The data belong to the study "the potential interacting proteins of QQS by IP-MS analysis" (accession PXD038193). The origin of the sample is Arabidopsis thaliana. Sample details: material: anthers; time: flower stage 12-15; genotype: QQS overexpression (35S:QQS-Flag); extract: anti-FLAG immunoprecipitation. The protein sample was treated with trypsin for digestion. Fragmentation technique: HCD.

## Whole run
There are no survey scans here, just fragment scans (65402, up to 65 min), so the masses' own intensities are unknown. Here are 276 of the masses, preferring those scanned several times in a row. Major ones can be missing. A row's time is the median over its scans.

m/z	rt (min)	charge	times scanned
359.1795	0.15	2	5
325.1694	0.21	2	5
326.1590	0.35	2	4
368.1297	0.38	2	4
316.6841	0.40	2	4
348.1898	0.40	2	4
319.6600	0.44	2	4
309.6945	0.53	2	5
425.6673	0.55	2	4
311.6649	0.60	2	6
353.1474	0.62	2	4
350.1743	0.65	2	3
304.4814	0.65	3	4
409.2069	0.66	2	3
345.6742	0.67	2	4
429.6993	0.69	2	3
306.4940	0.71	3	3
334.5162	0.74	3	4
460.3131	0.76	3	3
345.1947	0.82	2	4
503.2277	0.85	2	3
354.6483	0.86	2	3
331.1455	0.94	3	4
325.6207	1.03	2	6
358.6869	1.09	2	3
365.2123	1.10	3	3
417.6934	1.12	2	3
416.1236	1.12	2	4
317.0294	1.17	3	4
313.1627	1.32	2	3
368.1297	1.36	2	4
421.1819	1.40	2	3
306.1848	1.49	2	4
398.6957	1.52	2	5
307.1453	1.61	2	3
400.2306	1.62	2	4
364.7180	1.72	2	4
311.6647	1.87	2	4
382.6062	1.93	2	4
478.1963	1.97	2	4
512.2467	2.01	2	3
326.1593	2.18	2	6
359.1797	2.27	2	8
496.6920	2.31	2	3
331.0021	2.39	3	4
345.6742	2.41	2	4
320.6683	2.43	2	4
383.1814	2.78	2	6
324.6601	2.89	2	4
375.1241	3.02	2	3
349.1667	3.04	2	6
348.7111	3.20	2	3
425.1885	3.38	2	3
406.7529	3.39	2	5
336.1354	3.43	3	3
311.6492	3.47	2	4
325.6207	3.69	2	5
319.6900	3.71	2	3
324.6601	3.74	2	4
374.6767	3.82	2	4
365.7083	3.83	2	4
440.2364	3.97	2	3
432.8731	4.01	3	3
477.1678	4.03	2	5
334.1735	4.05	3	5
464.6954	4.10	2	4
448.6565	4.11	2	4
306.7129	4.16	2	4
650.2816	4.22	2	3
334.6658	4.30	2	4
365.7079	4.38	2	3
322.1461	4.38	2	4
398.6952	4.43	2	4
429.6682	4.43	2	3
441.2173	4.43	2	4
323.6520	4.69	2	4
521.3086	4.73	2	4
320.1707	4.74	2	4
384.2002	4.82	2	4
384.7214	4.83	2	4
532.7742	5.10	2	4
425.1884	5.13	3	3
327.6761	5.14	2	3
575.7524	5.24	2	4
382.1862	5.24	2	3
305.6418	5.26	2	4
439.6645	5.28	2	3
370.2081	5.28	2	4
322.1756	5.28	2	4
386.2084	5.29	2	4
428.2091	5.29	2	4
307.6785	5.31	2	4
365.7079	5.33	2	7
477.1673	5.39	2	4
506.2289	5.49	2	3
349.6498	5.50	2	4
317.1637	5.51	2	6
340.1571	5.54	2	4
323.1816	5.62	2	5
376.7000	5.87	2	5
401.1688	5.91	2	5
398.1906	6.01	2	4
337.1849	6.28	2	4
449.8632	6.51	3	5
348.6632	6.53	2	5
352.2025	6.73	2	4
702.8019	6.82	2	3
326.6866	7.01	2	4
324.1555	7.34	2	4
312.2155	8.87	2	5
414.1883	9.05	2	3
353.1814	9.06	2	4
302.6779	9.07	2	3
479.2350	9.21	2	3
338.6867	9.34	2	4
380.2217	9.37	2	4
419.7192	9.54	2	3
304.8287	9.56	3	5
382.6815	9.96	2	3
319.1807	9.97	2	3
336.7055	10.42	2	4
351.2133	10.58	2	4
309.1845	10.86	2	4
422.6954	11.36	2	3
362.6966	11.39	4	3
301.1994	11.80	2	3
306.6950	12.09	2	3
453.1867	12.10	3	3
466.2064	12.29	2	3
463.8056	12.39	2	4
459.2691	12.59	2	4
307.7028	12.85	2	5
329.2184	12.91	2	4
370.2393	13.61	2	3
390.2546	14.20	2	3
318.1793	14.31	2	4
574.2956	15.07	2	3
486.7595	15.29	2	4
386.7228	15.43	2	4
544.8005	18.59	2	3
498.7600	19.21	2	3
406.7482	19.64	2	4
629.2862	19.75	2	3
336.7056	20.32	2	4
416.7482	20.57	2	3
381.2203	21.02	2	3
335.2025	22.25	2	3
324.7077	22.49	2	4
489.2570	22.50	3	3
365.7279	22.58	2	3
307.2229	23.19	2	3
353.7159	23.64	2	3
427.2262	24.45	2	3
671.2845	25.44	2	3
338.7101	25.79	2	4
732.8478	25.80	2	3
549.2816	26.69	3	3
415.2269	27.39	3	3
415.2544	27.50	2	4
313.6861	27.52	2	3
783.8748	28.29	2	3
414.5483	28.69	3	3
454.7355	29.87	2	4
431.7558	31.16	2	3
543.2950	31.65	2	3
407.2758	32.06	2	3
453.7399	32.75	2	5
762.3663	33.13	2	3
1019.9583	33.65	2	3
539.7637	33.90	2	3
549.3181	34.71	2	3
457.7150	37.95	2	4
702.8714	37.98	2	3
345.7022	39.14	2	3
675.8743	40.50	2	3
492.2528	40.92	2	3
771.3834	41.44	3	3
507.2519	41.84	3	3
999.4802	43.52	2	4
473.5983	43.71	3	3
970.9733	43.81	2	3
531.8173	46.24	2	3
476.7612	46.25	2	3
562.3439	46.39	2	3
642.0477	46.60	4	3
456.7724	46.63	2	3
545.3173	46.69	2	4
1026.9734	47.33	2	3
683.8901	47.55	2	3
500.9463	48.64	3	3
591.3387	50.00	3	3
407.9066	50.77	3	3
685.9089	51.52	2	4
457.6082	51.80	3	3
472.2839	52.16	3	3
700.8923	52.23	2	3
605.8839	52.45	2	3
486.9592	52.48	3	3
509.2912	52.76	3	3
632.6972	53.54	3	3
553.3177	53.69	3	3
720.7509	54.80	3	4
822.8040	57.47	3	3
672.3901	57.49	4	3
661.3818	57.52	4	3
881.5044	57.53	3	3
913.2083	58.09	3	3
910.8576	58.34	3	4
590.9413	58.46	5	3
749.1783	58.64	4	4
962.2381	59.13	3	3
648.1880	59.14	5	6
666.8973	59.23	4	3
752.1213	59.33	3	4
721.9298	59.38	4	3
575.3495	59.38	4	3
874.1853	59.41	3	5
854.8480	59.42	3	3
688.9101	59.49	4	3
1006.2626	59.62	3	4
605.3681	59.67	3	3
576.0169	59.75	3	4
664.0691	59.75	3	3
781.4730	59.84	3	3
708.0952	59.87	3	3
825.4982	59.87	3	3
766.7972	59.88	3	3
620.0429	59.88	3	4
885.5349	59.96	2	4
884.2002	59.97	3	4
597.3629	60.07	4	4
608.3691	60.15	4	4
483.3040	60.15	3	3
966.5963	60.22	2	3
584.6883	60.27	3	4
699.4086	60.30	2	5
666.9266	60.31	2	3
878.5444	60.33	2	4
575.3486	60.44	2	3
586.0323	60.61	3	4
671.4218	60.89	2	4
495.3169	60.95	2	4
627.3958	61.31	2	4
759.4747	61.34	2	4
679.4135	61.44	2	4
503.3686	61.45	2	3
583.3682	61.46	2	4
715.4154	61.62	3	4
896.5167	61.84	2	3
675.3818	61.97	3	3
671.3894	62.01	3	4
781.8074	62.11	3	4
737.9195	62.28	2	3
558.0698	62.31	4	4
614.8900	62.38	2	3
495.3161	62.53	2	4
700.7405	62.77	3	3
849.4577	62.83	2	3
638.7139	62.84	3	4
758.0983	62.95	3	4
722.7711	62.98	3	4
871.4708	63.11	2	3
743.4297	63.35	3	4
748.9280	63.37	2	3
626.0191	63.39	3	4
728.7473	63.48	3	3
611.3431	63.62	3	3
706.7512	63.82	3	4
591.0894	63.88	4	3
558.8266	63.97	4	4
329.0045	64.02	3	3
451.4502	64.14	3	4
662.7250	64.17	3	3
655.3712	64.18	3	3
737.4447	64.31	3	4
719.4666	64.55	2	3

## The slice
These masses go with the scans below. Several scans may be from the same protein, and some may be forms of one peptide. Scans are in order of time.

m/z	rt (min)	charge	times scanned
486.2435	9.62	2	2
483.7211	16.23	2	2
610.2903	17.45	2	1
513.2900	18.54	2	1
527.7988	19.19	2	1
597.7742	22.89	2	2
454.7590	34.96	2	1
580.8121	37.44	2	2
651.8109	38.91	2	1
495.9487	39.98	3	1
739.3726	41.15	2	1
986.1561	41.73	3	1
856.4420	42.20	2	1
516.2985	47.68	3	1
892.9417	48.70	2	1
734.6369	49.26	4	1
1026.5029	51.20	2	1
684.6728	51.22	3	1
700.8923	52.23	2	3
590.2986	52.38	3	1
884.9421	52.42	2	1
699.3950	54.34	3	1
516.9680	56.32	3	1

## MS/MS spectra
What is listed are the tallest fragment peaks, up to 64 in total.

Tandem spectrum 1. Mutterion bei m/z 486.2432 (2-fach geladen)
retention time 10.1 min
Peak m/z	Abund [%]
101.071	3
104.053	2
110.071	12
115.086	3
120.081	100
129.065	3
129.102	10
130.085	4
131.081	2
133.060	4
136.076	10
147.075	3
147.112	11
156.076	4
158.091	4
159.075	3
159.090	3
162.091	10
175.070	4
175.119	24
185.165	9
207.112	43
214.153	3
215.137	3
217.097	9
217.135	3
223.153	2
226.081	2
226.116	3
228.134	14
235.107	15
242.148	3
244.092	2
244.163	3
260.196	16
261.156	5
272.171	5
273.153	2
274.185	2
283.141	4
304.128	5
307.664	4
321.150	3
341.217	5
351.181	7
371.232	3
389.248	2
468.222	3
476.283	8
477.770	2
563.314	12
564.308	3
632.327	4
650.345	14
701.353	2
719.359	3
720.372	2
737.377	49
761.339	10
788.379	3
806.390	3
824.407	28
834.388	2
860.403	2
Fragment assignments: y1 +R 175.12, y3 +IT 389.25, y4 +S 476.28, y5 +S 563.31, y6 +S 650.35, y7 +S 737.38, y8 +S 824.41, b2 +FS 235.11, y1-17 158.09, y5-18(2+) 273.15, y7-18 719.36, b2-18 217.10, b3-18 304.13, a2 207.11, SS-28 internal 147.08, SS internal 175.07, IT internal 215.14, imm. F 120.08
ID: FSSSSSITR
How sure: high
Not ruled out: none

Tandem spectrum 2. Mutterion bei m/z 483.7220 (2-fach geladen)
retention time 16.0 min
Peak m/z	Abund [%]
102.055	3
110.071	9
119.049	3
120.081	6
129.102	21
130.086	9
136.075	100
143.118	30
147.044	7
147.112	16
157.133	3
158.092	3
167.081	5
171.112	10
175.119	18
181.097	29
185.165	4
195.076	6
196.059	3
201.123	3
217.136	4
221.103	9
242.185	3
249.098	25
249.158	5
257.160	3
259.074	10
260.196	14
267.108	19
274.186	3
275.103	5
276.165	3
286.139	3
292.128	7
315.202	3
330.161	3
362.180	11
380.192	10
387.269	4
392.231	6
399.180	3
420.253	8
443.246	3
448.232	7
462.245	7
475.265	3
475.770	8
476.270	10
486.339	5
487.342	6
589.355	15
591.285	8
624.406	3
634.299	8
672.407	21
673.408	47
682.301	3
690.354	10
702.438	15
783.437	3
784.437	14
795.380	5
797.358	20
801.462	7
Fragment assignments: y1 +R 175.12, y2 +T 276.17, y3 +W 462.25, y4 +E 591.29, y5 +V 690.35, y1-17 158.09, b2-18 259.07, a1 102.06
ID: EM[+15.9949]VEWTR
How sure: fairly high
Not ruled out: none

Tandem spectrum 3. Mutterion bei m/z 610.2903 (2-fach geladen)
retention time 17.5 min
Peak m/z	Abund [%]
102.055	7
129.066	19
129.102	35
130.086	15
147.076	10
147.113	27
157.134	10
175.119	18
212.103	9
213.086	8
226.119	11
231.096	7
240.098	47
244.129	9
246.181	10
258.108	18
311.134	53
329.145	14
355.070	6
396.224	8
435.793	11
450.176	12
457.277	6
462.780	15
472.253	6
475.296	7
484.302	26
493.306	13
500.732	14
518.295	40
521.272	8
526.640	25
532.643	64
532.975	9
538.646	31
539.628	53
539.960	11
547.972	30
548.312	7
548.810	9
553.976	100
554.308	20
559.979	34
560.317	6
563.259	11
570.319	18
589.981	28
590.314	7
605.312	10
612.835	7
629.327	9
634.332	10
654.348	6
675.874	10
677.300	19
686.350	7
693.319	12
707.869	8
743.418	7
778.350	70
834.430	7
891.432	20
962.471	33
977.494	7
Fragment assignments: y1 +R 175.12, y3 +C[+57.0215]D 450.18, y4 +L 563.26, y5 +N 677.30, y6 +T 778.35, y7 +I 891.43, y8 +A 962.47, b2 +EQ 258.11, b3 +A 329.15, b2-18 240.10, b3-18 311.13, a1 102.06
ID: EQAITNLC[+57.0215]DR
How sure: high
Not ruled out: none

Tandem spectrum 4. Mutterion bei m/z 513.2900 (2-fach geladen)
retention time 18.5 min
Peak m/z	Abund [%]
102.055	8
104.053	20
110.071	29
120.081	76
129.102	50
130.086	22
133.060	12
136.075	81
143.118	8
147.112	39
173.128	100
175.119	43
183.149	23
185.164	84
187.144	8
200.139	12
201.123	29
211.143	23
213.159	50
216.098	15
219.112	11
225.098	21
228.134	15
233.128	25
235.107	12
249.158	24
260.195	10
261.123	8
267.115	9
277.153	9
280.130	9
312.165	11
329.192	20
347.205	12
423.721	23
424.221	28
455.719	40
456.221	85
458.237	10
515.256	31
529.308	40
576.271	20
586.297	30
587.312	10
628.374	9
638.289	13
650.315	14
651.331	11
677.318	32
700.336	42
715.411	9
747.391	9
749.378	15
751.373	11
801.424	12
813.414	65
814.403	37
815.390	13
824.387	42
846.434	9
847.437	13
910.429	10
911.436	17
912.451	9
Fragment assignments: y1 +R 175.12, y4 +GPE 458.24, y5 +G 515.26, y6 +A 586.30, y7 +N 700.34, y8 +L 813.41, b2 +LV 213.16, a2 185.16, imm. E 102.06
ID: LVLNAGGPER
How sure: high
Not ruled out: none

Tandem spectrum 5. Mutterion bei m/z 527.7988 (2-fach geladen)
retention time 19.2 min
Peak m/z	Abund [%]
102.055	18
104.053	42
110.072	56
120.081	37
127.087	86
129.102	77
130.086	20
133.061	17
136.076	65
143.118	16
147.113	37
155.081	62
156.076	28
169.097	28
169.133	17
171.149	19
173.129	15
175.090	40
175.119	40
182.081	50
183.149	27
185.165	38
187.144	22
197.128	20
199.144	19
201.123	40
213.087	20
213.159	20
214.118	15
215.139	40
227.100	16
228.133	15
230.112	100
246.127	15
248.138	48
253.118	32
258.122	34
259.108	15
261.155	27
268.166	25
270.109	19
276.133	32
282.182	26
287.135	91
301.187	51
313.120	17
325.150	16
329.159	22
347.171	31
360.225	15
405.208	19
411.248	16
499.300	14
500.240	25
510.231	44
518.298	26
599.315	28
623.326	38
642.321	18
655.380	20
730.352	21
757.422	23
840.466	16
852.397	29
Fragment assignments: y1 +N 133.06, y2 +P 230.11, y3 +G 287.14, b6 655.38, y2-17 213.09, y3-17 270.11, imm. E 102.06
ID: KIENVAIGPN
How sure: medium
Not ruled out: none

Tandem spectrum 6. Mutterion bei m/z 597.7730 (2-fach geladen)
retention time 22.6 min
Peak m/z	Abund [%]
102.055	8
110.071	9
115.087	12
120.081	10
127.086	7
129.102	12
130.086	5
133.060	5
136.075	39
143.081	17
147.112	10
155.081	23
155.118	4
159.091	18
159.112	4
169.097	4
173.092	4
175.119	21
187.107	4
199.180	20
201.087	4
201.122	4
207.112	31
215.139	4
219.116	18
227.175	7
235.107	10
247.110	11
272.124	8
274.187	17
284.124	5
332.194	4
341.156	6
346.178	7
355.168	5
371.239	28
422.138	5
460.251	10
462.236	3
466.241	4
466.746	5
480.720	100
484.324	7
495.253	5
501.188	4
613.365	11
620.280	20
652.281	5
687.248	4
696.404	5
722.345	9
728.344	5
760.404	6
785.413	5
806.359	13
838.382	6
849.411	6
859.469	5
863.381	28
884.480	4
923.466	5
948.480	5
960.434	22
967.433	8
Fragment assignments: y1 +R 175.12, y2 +V 274.19, y4 +GE 460.25, y5 +C[+57.0215] 620.28, y6 +W 806.36, y7 +G 863.38, y8 +P 960.43, y8(2+) 480.72, b2 +YA 235.11, a2 207.11, PG-28 internal 127.09, PG internal 155.08, AP internal 169.10, PGWC[+57.0215] internal 501.19, imm. E 102.06, imm. Y 136.08, imm. W 159.09
ID: YAPGWC[+57.0215]GEVR
How sure: high
Not ruled out: none

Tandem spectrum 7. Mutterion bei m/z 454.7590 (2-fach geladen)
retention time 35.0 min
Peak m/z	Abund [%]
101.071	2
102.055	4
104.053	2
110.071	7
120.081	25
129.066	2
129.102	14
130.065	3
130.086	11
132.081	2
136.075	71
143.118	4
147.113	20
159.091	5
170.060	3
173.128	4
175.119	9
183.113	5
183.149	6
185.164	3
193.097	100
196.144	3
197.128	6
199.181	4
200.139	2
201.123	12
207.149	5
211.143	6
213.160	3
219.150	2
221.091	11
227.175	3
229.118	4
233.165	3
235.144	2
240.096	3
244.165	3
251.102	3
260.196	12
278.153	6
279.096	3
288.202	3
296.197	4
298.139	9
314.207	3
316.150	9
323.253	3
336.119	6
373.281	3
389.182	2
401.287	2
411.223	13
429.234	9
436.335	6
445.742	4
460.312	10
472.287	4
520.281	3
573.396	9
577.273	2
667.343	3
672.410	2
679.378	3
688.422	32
Fragment assignments: y1 +K 147.11, y2 +I 260.20, y3 +L 373.28, y4 +S 460.31, y5 +L 573.40, y6 +D 688.42, b2 +GY 221.09, b3 +D 336.12, y1-18 129.10, y1-17 130.09, a2 193.10, LS-28 internal 173.13, LS-18 internal 183.11, LI-28 internal 199.18, LS internal 201.12, LI internal 227.18, DL internal 229.12, YD-28 internal 251.10, YD internal 279.10, LSL-18 internal 296.20, DLS-18 internal 298.14, LSL internal 314.21, DLS internal 316.15, DLSL internal 429.23, imm. Y 136.08
ID: GYDLSLIK
How sure: high
Not ruled out: none

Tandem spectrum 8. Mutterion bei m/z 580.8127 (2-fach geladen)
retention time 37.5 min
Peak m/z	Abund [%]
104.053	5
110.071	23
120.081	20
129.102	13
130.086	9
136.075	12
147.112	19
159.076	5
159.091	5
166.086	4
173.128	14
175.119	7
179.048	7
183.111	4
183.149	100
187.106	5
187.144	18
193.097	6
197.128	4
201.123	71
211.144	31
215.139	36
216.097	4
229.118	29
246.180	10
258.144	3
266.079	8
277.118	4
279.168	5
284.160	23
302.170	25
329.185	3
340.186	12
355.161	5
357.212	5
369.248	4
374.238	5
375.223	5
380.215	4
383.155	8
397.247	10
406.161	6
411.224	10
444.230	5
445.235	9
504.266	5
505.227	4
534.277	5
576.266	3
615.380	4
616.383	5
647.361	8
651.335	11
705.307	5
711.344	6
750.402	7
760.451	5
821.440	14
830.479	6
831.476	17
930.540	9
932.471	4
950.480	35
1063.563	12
Fragment assignments: y1 +K 147.11, y2 +V 246.18, y3 +E 375.22, y4 +E 504.27, y5 +F 651.34, y6 +V 750.40, y7 +A 821.44, y8 +E 950.48, y9 +I 1063.56, b2 +PI 211.14, b3 +E 340.19, b4 +A 411.22, y1-18 129.10, y1-17 130.09, y3-18 357.21, y8-18 932.47, a2 183.15, FEE internal 406.16, VFEE internal 505.23, imm. F 120.08
ID: PIEAVFEEVK
How sure: high
Not ruled out: none

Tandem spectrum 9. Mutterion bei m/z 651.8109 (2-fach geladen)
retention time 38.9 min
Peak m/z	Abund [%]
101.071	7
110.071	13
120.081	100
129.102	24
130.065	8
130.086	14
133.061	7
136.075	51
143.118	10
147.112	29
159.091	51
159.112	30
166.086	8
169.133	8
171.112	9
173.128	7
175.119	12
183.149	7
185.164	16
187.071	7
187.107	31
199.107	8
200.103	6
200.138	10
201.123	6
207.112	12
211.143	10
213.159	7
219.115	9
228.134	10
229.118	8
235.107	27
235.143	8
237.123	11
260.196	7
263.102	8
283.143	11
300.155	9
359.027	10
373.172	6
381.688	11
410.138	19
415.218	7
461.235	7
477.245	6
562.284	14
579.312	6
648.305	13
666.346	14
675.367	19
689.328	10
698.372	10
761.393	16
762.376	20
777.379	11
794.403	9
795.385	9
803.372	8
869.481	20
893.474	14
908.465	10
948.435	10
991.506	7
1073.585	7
Fragment assignments: y1 +K 147.11, y2 +L 260.20, y5 +GDF 579.31, y6 +S 666.35, y7 +Q 794.40, y8 +V 893.47, b2 +DF 263.10, b3 +M[+15.9949] 410.14, y1-18 129.10, y1-17 130.09, y5-17 562.28, y7-17 777.38, a2 235.11, imm. Q 101.07, imm. F 120.08
ID: DFM[+15.9949]VQSGDFLK
How sure: fairly high
Not ruled out: none

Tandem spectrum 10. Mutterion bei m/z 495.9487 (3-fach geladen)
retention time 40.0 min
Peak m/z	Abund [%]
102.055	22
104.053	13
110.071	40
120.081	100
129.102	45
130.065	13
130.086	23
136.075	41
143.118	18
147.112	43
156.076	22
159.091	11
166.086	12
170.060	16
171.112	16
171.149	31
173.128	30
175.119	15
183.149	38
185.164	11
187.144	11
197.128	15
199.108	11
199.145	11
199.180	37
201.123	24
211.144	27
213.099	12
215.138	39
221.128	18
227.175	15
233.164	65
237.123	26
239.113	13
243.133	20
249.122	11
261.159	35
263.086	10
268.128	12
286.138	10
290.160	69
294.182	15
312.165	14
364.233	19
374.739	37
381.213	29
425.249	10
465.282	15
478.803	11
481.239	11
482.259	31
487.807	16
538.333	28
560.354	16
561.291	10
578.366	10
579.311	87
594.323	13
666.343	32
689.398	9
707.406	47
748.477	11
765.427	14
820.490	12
Fragment assignments: y1 +K 147.11, y2 +F 294.18, y3 +S 381.21, y4 +T 482.26, y5 +P 579.31, y5(2+) 290.16, y6 +S 666.34, b2 +LI 227.18, b3 +H 364.23, b4 +T 465.28, b5 +L 578.37, b6 +E 707.41, b7 +L 820.49, y1-18 129.10, y1-17 130.09, b5-18 560.35, b6-18 689.40, a2 199.18, PT-28 internal 171.11, LS-28 internal 173.13, TL-28 internal 187.14, TL-18 internal 197.13, PT internal 199.11, LS internal 201.12, TL internal 215.14, HT internal 239.11, LE internal 243.13, SPT-18 internal 268.13, SPT internal 286.14, HTLE internal 481.24, imm. E 102.06, imm. H 110.07, imm. F 120.08
ID: LIHTLELSPTSFK
How sure: high
Not ruled out: none

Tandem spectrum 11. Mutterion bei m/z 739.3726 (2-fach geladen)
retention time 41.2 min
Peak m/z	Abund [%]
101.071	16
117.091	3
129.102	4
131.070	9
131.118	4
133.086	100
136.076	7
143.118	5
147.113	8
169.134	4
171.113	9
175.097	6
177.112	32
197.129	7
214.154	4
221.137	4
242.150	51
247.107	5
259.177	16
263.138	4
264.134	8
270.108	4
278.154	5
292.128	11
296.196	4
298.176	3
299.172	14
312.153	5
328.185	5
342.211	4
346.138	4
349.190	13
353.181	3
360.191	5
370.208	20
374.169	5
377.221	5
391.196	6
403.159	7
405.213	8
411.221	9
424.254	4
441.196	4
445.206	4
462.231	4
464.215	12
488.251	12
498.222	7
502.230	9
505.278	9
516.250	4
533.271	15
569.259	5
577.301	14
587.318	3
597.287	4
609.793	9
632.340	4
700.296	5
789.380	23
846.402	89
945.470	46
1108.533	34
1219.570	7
Fragment assignments: y1 +K 147.11, y2 +M 278.15, y3 +A 349.19, y4 +D 464.22, y5 +L 577.30, y7 +PD 789.38, y8 +G 846.40, y9 +V 945.47, y10 +Y 1108.53, b3 +AGL 242.15, b4 +Q 370.21, b5 +Y 533.27, b6 +V 632.34, y1-18 129.10, y11-17 1219.57, y11-18(2+) 609.79, b4-17 353.18, b5-17 516.25, a2 101.07, a3 214.15, a4 342.21, a5 505.28, GL-28 internal 143.12, GL internal 171.11, YV internal 263.14, QY-28 internal 264.13, GPD internal 270.11, QY internal 292.13, GLQ internal 299.17, QYV internal 391.20, LQY internal 405.21, PDLD internal 441.20, GLQY internal 462.23, imm. Y 136.08
ID: AGLQYVGPDLDAMK
How sure: high
Not ruled out: none

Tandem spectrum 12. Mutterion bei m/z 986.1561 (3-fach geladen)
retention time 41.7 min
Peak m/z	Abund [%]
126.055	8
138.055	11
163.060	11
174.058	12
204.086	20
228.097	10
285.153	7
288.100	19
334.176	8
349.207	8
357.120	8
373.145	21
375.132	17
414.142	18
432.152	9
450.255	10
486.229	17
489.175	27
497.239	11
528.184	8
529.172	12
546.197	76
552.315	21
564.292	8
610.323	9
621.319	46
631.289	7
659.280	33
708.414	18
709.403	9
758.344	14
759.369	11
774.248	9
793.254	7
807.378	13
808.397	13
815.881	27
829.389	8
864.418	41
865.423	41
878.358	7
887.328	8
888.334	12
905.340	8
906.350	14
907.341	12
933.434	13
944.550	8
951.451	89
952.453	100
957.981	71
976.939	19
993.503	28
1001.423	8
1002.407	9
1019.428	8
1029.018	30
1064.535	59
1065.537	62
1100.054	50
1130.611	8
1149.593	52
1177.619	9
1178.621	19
Fragment assignments: y5 552.32, y6 +R 708.41, y8 +HV 944.55, y9 +W 1130.61, y18(2+) 957.98, y19(2+) +A 993.50, y20(2+) +A 1029.02, y21(2+) +A 1064.54, y22(2+) +A 1100.05, y23(2+) +V 1149.59, b1 +[+42.0106]-M 174.06, b2 +N 288.10, b3 +S 375.13, b4 +G 432.15, b5 +G 489.18, b6 +G 546.20, b7 +I 659.28, b8 +V 758.34, b9 +A 829.39, b3-18 357.12, b4-18 414.14, b6-18 528.18, b6-17 529.17, a7 631.29, GGGI internal 285.15
ID: [+42.0106]-MNSGGGIVAAAAPSSGGGNVEWHVRPPNPK
How sure: high
Not ruled out: none

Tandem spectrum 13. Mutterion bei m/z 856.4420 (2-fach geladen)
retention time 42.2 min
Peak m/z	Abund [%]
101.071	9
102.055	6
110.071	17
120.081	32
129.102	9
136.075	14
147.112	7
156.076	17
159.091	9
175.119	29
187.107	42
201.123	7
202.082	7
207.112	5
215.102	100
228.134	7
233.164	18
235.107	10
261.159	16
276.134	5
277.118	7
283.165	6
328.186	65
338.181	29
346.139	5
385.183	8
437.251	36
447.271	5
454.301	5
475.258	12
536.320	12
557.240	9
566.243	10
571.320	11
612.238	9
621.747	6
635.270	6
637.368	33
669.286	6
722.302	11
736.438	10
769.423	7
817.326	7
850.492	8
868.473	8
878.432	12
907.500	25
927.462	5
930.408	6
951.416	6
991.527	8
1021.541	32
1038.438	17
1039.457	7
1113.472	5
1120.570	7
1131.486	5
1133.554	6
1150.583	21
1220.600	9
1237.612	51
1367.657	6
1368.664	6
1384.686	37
Fragment assignments: y1 +R 175.12, y2 +Y 338.18, y3 +V 437.25, y4 +V 536.32, y5 +T 637.37, y6 +V 736.44, y8 +GN 907.50, y9 +N 1021.54, y10 +E 1150.58, y11 +S 1237.61, y12 +F 1384.69, b2 +DV 215.10, b3 +I 328.19, b4 +F 475.26, y10-17 1133.55, y11-17 1220.60, y12-17 1367.66, a2 187.11, VT internal 201.12, FS-28 internal 207.11, IF-28 internal 233.16, FS internal 235.11, IF internal 261.16, NGNV internal 385.18, imm. E 102.06, imm. F 120.08, imm. Y 136.08, y12-17 iso1 1368.66
ID: DVIFSENGNVTVVYR
How sure: fairly high
Not ruled out: none

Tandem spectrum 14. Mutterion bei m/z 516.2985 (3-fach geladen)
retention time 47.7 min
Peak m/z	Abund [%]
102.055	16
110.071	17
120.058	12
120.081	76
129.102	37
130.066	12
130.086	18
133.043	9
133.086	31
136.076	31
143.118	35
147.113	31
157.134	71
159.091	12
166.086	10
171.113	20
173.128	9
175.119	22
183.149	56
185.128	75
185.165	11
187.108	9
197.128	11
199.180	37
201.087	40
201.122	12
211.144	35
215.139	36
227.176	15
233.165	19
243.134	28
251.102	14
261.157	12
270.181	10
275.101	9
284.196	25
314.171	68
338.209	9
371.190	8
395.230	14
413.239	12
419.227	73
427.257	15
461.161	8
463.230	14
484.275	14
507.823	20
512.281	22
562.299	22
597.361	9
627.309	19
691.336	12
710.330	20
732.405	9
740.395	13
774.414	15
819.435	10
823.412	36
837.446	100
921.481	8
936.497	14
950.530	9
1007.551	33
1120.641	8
Fragment assignments: y1 +K 147.11, y4 +HVE 512.28, y5 +D 627.31, y6 +L 740.40, y7 +P 837.45, y7(2+) 419.23, y8 +L 950.53, y9 +G 1007.55, y10 +I 1120.64, b2 +IA 185.13, b3 +E 314.17, b4 +L 427.26, b6 +IG 597.36, y1-18 129.10, y1-17 130.09, y2-17(2+) 130.07, y7-18 819.44, a2 157.13, LIG internal 284.20, ELIG internal 413.24, PLDH internal 463.23, PLDHV internal 562.30, PLDHVE internal 691.34, imm. E 102.06, imm. H 110.07
ID: IAELIGLPLDHVEK
How sure: high
Not ruled out: none

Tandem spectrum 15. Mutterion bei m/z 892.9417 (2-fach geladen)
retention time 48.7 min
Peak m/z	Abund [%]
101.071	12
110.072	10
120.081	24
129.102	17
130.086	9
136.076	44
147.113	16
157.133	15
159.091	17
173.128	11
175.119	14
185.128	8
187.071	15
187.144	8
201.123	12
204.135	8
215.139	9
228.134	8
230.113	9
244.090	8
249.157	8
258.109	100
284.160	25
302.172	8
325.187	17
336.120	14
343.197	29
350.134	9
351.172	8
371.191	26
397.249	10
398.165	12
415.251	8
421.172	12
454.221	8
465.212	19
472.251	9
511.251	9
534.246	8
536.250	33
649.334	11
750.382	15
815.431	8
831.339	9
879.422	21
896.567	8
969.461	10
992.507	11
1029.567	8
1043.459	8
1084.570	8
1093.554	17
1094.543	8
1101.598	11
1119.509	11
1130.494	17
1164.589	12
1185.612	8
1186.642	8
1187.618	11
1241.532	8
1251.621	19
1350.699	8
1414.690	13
Fragment assignments: y1 +K 147.11, y2 +G 204.14, y3 +M[+15.9949] 351.17, y4 +N 465.21, y5 +A 536.25, y6 +I 649.33, y7 +T 750.38, y8 +E 879.42, y9 +L 992.51, y10 +T 1093.55, y11 +A 1164.59, y12 +S 1251.62, y13 +Y 1414.69, b2 +AD 187.07, b3 +A 258.11, b4 +I 371.19, y1-18 129.10, y1-17 130.09, y5-64 472.25, y12-64 1187.62, a3 230.11, a4 343.20, AI-28 internal 157.13, AI internal 185.13, TL-28 internal 187.14, TL internal 215.14, imm. Y 136.08
ID: ADAIYSATLETIANM[+15.9949]GK
How sure: high
Not ruled out: none

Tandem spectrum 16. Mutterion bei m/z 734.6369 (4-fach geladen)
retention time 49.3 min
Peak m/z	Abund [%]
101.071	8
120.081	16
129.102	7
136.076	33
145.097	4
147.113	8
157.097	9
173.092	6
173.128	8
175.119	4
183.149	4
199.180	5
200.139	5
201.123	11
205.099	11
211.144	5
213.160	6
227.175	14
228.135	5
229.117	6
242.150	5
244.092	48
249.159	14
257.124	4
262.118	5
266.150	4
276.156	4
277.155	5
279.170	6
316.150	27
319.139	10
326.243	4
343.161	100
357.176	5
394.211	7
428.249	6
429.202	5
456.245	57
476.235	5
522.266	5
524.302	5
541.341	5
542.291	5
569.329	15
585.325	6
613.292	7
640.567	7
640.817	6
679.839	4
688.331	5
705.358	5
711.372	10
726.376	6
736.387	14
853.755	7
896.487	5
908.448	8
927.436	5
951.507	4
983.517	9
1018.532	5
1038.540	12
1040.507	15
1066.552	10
Fragment assignments: y1 +K 147.11, y2 +E 276.16, y4 +AE 476.24, y5 +H 613.29, y5(3+) 205.10, y6 +L 726.38, y8 +GI 896.49, y9 +S 983.52, y20(2+) 1066.55, y20(3+) 711.37, b2 +TA 173.09, b5 +ANA 429.20, b6 +I 542.29, b7 +Y 705.36, y1-18 129.10, b7-17 688.33, a2 145.10, AAN internal 257.12, PPA internal 266.15, DLQ internal 357.18, PPAQ internal 394.21, PPAQQ internal 522.27, imm. Q 101.07, imm. Y 136.08
ID: TAANAIYVPPAQQGTIDLQSGILHAEEK
How sure: fairly high
Not ruled out: none

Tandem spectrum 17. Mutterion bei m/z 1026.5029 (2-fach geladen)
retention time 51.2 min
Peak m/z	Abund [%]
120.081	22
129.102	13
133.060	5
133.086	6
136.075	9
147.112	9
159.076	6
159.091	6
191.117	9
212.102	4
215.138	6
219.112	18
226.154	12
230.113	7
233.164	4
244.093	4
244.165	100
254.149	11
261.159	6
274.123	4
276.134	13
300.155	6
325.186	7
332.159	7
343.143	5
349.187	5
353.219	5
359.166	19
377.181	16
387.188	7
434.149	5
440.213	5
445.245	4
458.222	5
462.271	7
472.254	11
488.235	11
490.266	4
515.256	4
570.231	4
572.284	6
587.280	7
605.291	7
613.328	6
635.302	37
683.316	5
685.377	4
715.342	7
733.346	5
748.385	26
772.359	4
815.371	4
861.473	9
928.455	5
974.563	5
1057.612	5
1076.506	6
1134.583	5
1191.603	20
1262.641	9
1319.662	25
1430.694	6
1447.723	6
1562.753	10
Fragment assignments: y1 +K 147.11, y2 +P 244.17, y4 +ED 488.24, y5 +F 635.30, y6 +I 748.39, y7 +I 861.47, y9 +C[+57.0215]L 1134.58, y10 +G 1191.60, y11 +A 1262.64, y12 +G 1319.66, y13 +Q 1447.72, y14 +D 1562.75, b2 +FA 219.11, b3 +G 276.13, b4 +T 377.18, b5 +L 490.27, b6 +D 605.29, b7 +Q 733.35, y1-18 129.10, y2-18 226.15, y13-17 1430.69, b4-18 359.17, b5-18 472.25, b6-18 587.28, b7-18 715.34, b8-18 772.36, a2 191.12, a4 349.19, a5 462.27, GT internal 159.08, AGT-18 internal 212.10, TL internal 215.14, AGT internal 230.11, IF-28 internal 233.16, DQ internal 244.09, IF internal 261.16, C[+57.0215]L internal 274.12, GTLD internal 387.19, TLDQ internal 458.22, imm. F 120.08
ID: FAGTLDQGAGC[+57.0215]LIIFEDPK
How sure: fairly high
Not ruled out: none

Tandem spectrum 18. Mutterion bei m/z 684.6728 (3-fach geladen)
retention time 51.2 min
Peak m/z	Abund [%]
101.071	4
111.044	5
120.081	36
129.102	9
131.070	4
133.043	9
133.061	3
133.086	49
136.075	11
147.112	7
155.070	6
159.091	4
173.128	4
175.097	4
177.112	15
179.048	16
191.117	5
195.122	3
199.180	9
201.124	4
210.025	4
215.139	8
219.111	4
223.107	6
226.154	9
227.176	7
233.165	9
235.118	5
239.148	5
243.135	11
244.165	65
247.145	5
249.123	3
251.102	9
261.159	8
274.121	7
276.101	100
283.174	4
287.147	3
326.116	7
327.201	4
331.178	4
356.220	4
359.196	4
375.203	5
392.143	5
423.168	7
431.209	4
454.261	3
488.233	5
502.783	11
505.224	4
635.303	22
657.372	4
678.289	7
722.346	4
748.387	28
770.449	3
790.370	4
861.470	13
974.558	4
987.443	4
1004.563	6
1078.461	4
The same neutral mass as scan 17, at another charge and at about the same time. Shared peaks include that scan's b2, y1, y2, y4, y5, y6 and y7.
Fragment assignments: y1 +K 147.11, y2 +P 244.17, y3 +D 359.20, y4 +E 488.23, y5 +F 635.30, y6 +I 748.39, y7 +I 861.47, y8 +L 974.56, b2 +FA 219.11, b8 790.37, b11 +AGC[+57.0215] 1078.46, y1-18 129.10, y2-18 226.15, a2 191.12, FED internal 392.14, imm. Q 101.07, imm. F 120.08, imm. C(cam) 133.04
ID: FAGTLDQGAGC[+57.0215]LIIFEDPK
How sure: high
Not ruled out: none

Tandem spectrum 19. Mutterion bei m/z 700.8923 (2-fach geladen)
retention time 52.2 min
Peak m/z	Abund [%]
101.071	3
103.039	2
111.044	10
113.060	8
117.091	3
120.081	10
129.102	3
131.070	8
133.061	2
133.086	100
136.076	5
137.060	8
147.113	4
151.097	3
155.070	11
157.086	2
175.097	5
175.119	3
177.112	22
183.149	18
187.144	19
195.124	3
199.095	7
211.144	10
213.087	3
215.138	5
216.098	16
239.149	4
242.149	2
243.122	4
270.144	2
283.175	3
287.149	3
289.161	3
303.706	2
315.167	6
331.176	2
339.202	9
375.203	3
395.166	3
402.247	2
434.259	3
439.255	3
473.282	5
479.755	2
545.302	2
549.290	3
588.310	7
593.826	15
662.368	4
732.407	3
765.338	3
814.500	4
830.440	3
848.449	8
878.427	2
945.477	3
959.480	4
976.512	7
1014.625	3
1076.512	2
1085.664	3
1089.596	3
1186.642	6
Fragment assignments: y1 +K 147.11, y4 +SSL 434.26, y5 +D 549.29, y6 +I 662.37, y7 +W 848.45, y8 +Q 976.51, y9 +I 1089.60, y9(2+) 545.30, y10 +P 1186.64, y10(2+) 593.83, b2 +TL 215.14, y1-18 129.10, y7-18 830.44, y8-17 959.48, y8-18(2+) 479.76, a2 187.14, PIQ internal 339.20, imm. Q 101.07
ID: TLPIQWIDSSLK
How sure: high
Not ruled out: none

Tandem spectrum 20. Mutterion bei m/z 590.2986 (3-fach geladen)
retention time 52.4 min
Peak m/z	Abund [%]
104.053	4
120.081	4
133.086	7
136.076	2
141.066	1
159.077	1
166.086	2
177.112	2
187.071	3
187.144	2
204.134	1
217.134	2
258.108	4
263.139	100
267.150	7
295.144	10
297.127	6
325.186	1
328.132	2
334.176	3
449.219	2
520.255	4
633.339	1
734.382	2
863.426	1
Compared with scan 15, this peptide measures about 15.99 Da lighter. Recurring here: scan 15's b2, b3 and y2. Moved by the same mass: scan 15's y4 to 449.22, y5 to 520.26, y6 to 633.34, y7 to 734.38, y8 to 863.43.
Fragment assignments: y2 +GK 204.13, y4 +NM 449.22, y5 +A 520.26, y6 +I 633.34, y7 +T 734.38, y8 +E 863.43, b2 +AD 187.07, b3 +A 258.11, a2 159.08, imm. M 104.05, imm. Y 136.08
ID: ADAIYSATLETIANMGK
How sure: fairly high
Not ruled out: none

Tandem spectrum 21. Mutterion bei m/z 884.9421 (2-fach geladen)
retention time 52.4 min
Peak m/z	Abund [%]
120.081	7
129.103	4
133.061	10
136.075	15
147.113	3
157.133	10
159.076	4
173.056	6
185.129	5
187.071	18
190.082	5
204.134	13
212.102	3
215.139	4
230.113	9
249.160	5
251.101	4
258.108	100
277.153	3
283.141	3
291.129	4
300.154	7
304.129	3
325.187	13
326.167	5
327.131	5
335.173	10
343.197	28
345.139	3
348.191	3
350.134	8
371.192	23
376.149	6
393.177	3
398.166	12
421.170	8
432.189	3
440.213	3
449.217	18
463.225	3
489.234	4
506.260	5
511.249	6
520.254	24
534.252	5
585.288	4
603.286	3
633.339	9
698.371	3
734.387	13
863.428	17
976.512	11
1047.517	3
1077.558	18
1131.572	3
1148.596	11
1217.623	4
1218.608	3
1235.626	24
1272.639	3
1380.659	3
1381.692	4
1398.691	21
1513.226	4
The same neutral mass as scan 20, in a different charge state and at about the same time. Recurring here: scan 20's b2, b3, y2, y4, y5, y6, y7 and y8.
Fragment assignments: y1 +K 147.11, y2 +G 204.13, y3 +M 335.17, y4 +N 449.22, y5 +A 520.25, y6 +I 633.34, y7 +T 734.39, y8 +E 863.43, y9 +L 976.51, y10 +T 1077.56, y11 +A 1148.60, y12 +S 1235.63, y13 +Y 1398.69, b2 +AD 187.07, b3 +A 258.11, b4 +I 371.19, b5 +Y 534.25, y1-18 129.10, y4-17 432.19, y11-17 1131.57, y12-18 1217.62, y12-17 1218.61, a2 159.08, a3 230.11, a4 343.20, a5 506.26, AI-28 internal 157.13, AI internal 185.13, TL internal 215.14, IY-28 internal 249.16, YS internal 251.10, IY internal 277.15, DAI internal 300.15, AIY internal 348.19, imm. Y 136.08
ID: ADAIYSATLETIANMGK
How sure: high
Not ruled out: none

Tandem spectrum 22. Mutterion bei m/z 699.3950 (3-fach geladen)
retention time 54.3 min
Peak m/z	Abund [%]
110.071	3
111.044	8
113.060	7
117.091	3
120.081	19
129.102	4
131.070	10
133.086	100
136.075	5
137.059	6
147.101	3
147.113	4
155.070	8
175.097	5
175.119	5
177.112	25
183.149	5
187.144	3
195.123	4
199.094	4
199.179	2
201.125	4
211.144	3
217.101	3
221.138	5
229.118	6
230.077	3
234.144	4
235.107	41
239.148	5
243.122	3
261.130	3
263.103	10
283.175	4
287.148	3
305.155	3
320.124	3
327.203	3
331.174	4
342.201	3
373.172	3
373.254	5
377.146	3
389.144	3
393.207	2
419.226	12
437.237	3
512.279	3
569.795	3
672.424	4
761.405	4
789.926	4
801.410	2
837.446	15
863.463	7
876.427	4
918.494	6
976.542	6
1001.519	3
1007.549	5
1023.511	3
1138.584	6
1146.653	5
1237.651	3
Compared with scan 14, this peptide measures about 549.29 Da heavier. The peaks in common include that scan's y1, y4, y7, y7(2+) and y9. Shifted by that mass: that scan's b3 to 863.46 (b8 here), b4 to 976.54 (b9 here), b6 to 1146.65 (b11 here).
Fragment assignments: y1 +K 147.11, y4 +HVE 512.28, y7 +PLD 837.45, y7(2+) 419.23, y9 +GL 1007.55, b2 +VE 229.12, b3 +I 342.20, b8 863.46, b9 +L 976.54, b11 +IG 1146.65, y1-18 129.10, y5-18(2+) 305.16, a2 201.13, imm. H 110.07
ID: VEIAHIAELIGLPLDHVEK
How sure: high
Not ruled out: none

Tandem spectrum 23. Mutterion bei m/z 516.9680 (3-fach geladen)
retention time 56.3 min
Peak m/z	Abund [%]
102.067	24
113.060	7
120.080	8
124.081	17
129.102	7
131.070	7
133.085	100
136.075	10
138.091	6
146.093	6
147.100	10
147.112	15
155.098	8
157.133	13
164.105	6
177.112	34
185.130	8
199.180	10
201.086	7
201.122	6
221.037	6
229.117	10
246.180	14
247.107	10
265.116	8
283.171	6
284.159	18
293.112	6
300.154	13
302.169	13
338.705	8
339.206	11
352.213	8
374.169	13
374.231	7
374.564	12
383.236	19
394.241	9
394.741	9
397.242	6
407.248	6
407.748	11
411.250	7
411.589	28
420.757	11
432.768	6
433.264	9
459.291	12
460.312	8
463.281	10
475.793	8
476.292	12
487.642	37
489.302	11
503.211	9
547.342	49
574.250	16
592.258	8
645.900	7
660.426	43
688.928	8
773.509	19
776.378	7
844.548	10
Fragment assignments: y1 +K 147.11, y2 +V 246.18, y4 +TL 460.31, y5 +S 547.34, y6 +L 660.43, y7 +L 773.51, y8 +A 844.55, b2 +EY 293.11, b5 +VEA 592.26, b7 +LA 776.38, y1-18 129.10, b3-18 374.17, b4-18 503.21, b5-18 574.25, a2 265.12, LST-18 internal 284.16, VEA internal 300.15, LST internal 302.17, imm. Y 136.08
ID: EYVEALALLSTLVK
How sure: high
Not ruled out: none

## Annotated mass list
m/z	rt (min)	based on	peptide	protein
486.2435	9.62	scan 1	FSSSSSITR	RAD52-2
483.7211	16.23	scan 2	EM[+15.9949]VEWTR	RPN6
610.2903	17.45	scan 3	EQAITNLC[+57.0215]DR	RPN6
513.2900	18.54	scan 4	LVLNAGGPER	RmlD-like substrate binding domain-containing protein (A0A5S9XNN3)
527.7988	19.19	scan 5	KIENVAIGPN (uncertain)	CYP22, if the peptide is right
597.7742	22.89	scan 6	YAPGWC[+57.0215]GEVR	RAD52-2
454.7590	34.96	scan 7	GYDLSLIK	RmlD-like substrate binding domain-containing protein (A0A5S9XNN3)
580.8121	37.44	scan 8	PIEAVFEEVK	UMK3
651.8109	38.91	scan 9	DFM[+15.9949]VQSGDFLK	CYP22
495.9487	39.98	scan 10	LIHTLELSPTSFK	RmlD-like substrate binding domain-containing protein (A0A5S9XNN3)
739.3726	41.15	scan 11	AGLQYVGPDLDAMK	RPN6
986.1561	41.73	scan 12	[+42.0106]-MNSGGGIVAAAAPSSGGGNVEWHVRPPNPK	CYP22
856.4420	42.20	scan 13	DVIFSENGNVTVVYR	RAD52-2
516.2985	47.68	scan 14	IAELIGLPLDHVEK	RPN6
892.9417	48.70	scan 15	ADAIYSATLETIANM[+15.9949]GK	RPN6
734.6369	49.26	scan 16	TAANAIYVPPAQQGTIDLQSGILHAEEK	RPN6
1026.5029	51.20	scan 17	FAGTLDQGAGC[+57.0215]LIIFEDPK	RPN6
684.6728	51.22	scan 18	FAGTLDQGAGC[+57.0215]LIIFEDPK	RPN6
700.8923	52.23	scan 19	TLPIQWIDSSLK	RmlD-like substrate binding domain-containing protein (A0A5S9XNN3)
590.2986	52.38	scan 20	ADAIYSATLETIANMGK	RPN6
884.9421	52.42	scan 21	ADAIYSATLETIANMGK	RPN6
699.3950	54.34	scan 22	VEIAHIAELIGLPLDHVEK	RPN6
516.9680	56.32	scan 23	EYVEALALLSTLVK	RPN6

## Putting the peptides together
- Scans 1, 6 and 13: 3 peptides of DNA repair RAD52-like protein 2, chloroplastic (RAD52-2, Q9FIJ4). These scans cover residues 68-76 and 122-146 of its 199 residues.
- Scans 2, 3, 11, 14, 15, 16, 17, 18, 20, 21, 22 and 23: 9 peptides of 26S proteasome non-ATPase regulatory subunit 11 homolog (RPN6, Q9LP45). These scans cover residues 44-53, 109-115, 139-152, 192-219, 271-284, 341-359 and 370-405 of its 419 residues.
- Scans 4, 7, 10 and 19: 4 peptides of RmlD-like substrate binding domain-containing protein (C24_LOCUS16697, A0A5S9XNN3). These scans cover residues 216-227, 268-277, 292-299 and 323-335 of its 352 residues.
- Scans 9 and 12: 2 peptides of Peptidyl-prolyl cis-trans isomerase CYP22 (CYP22, Q9ZVJ4). These scans cover residues 1-30 and 92-102 of its 199 residues. Scan 5 may belong here too.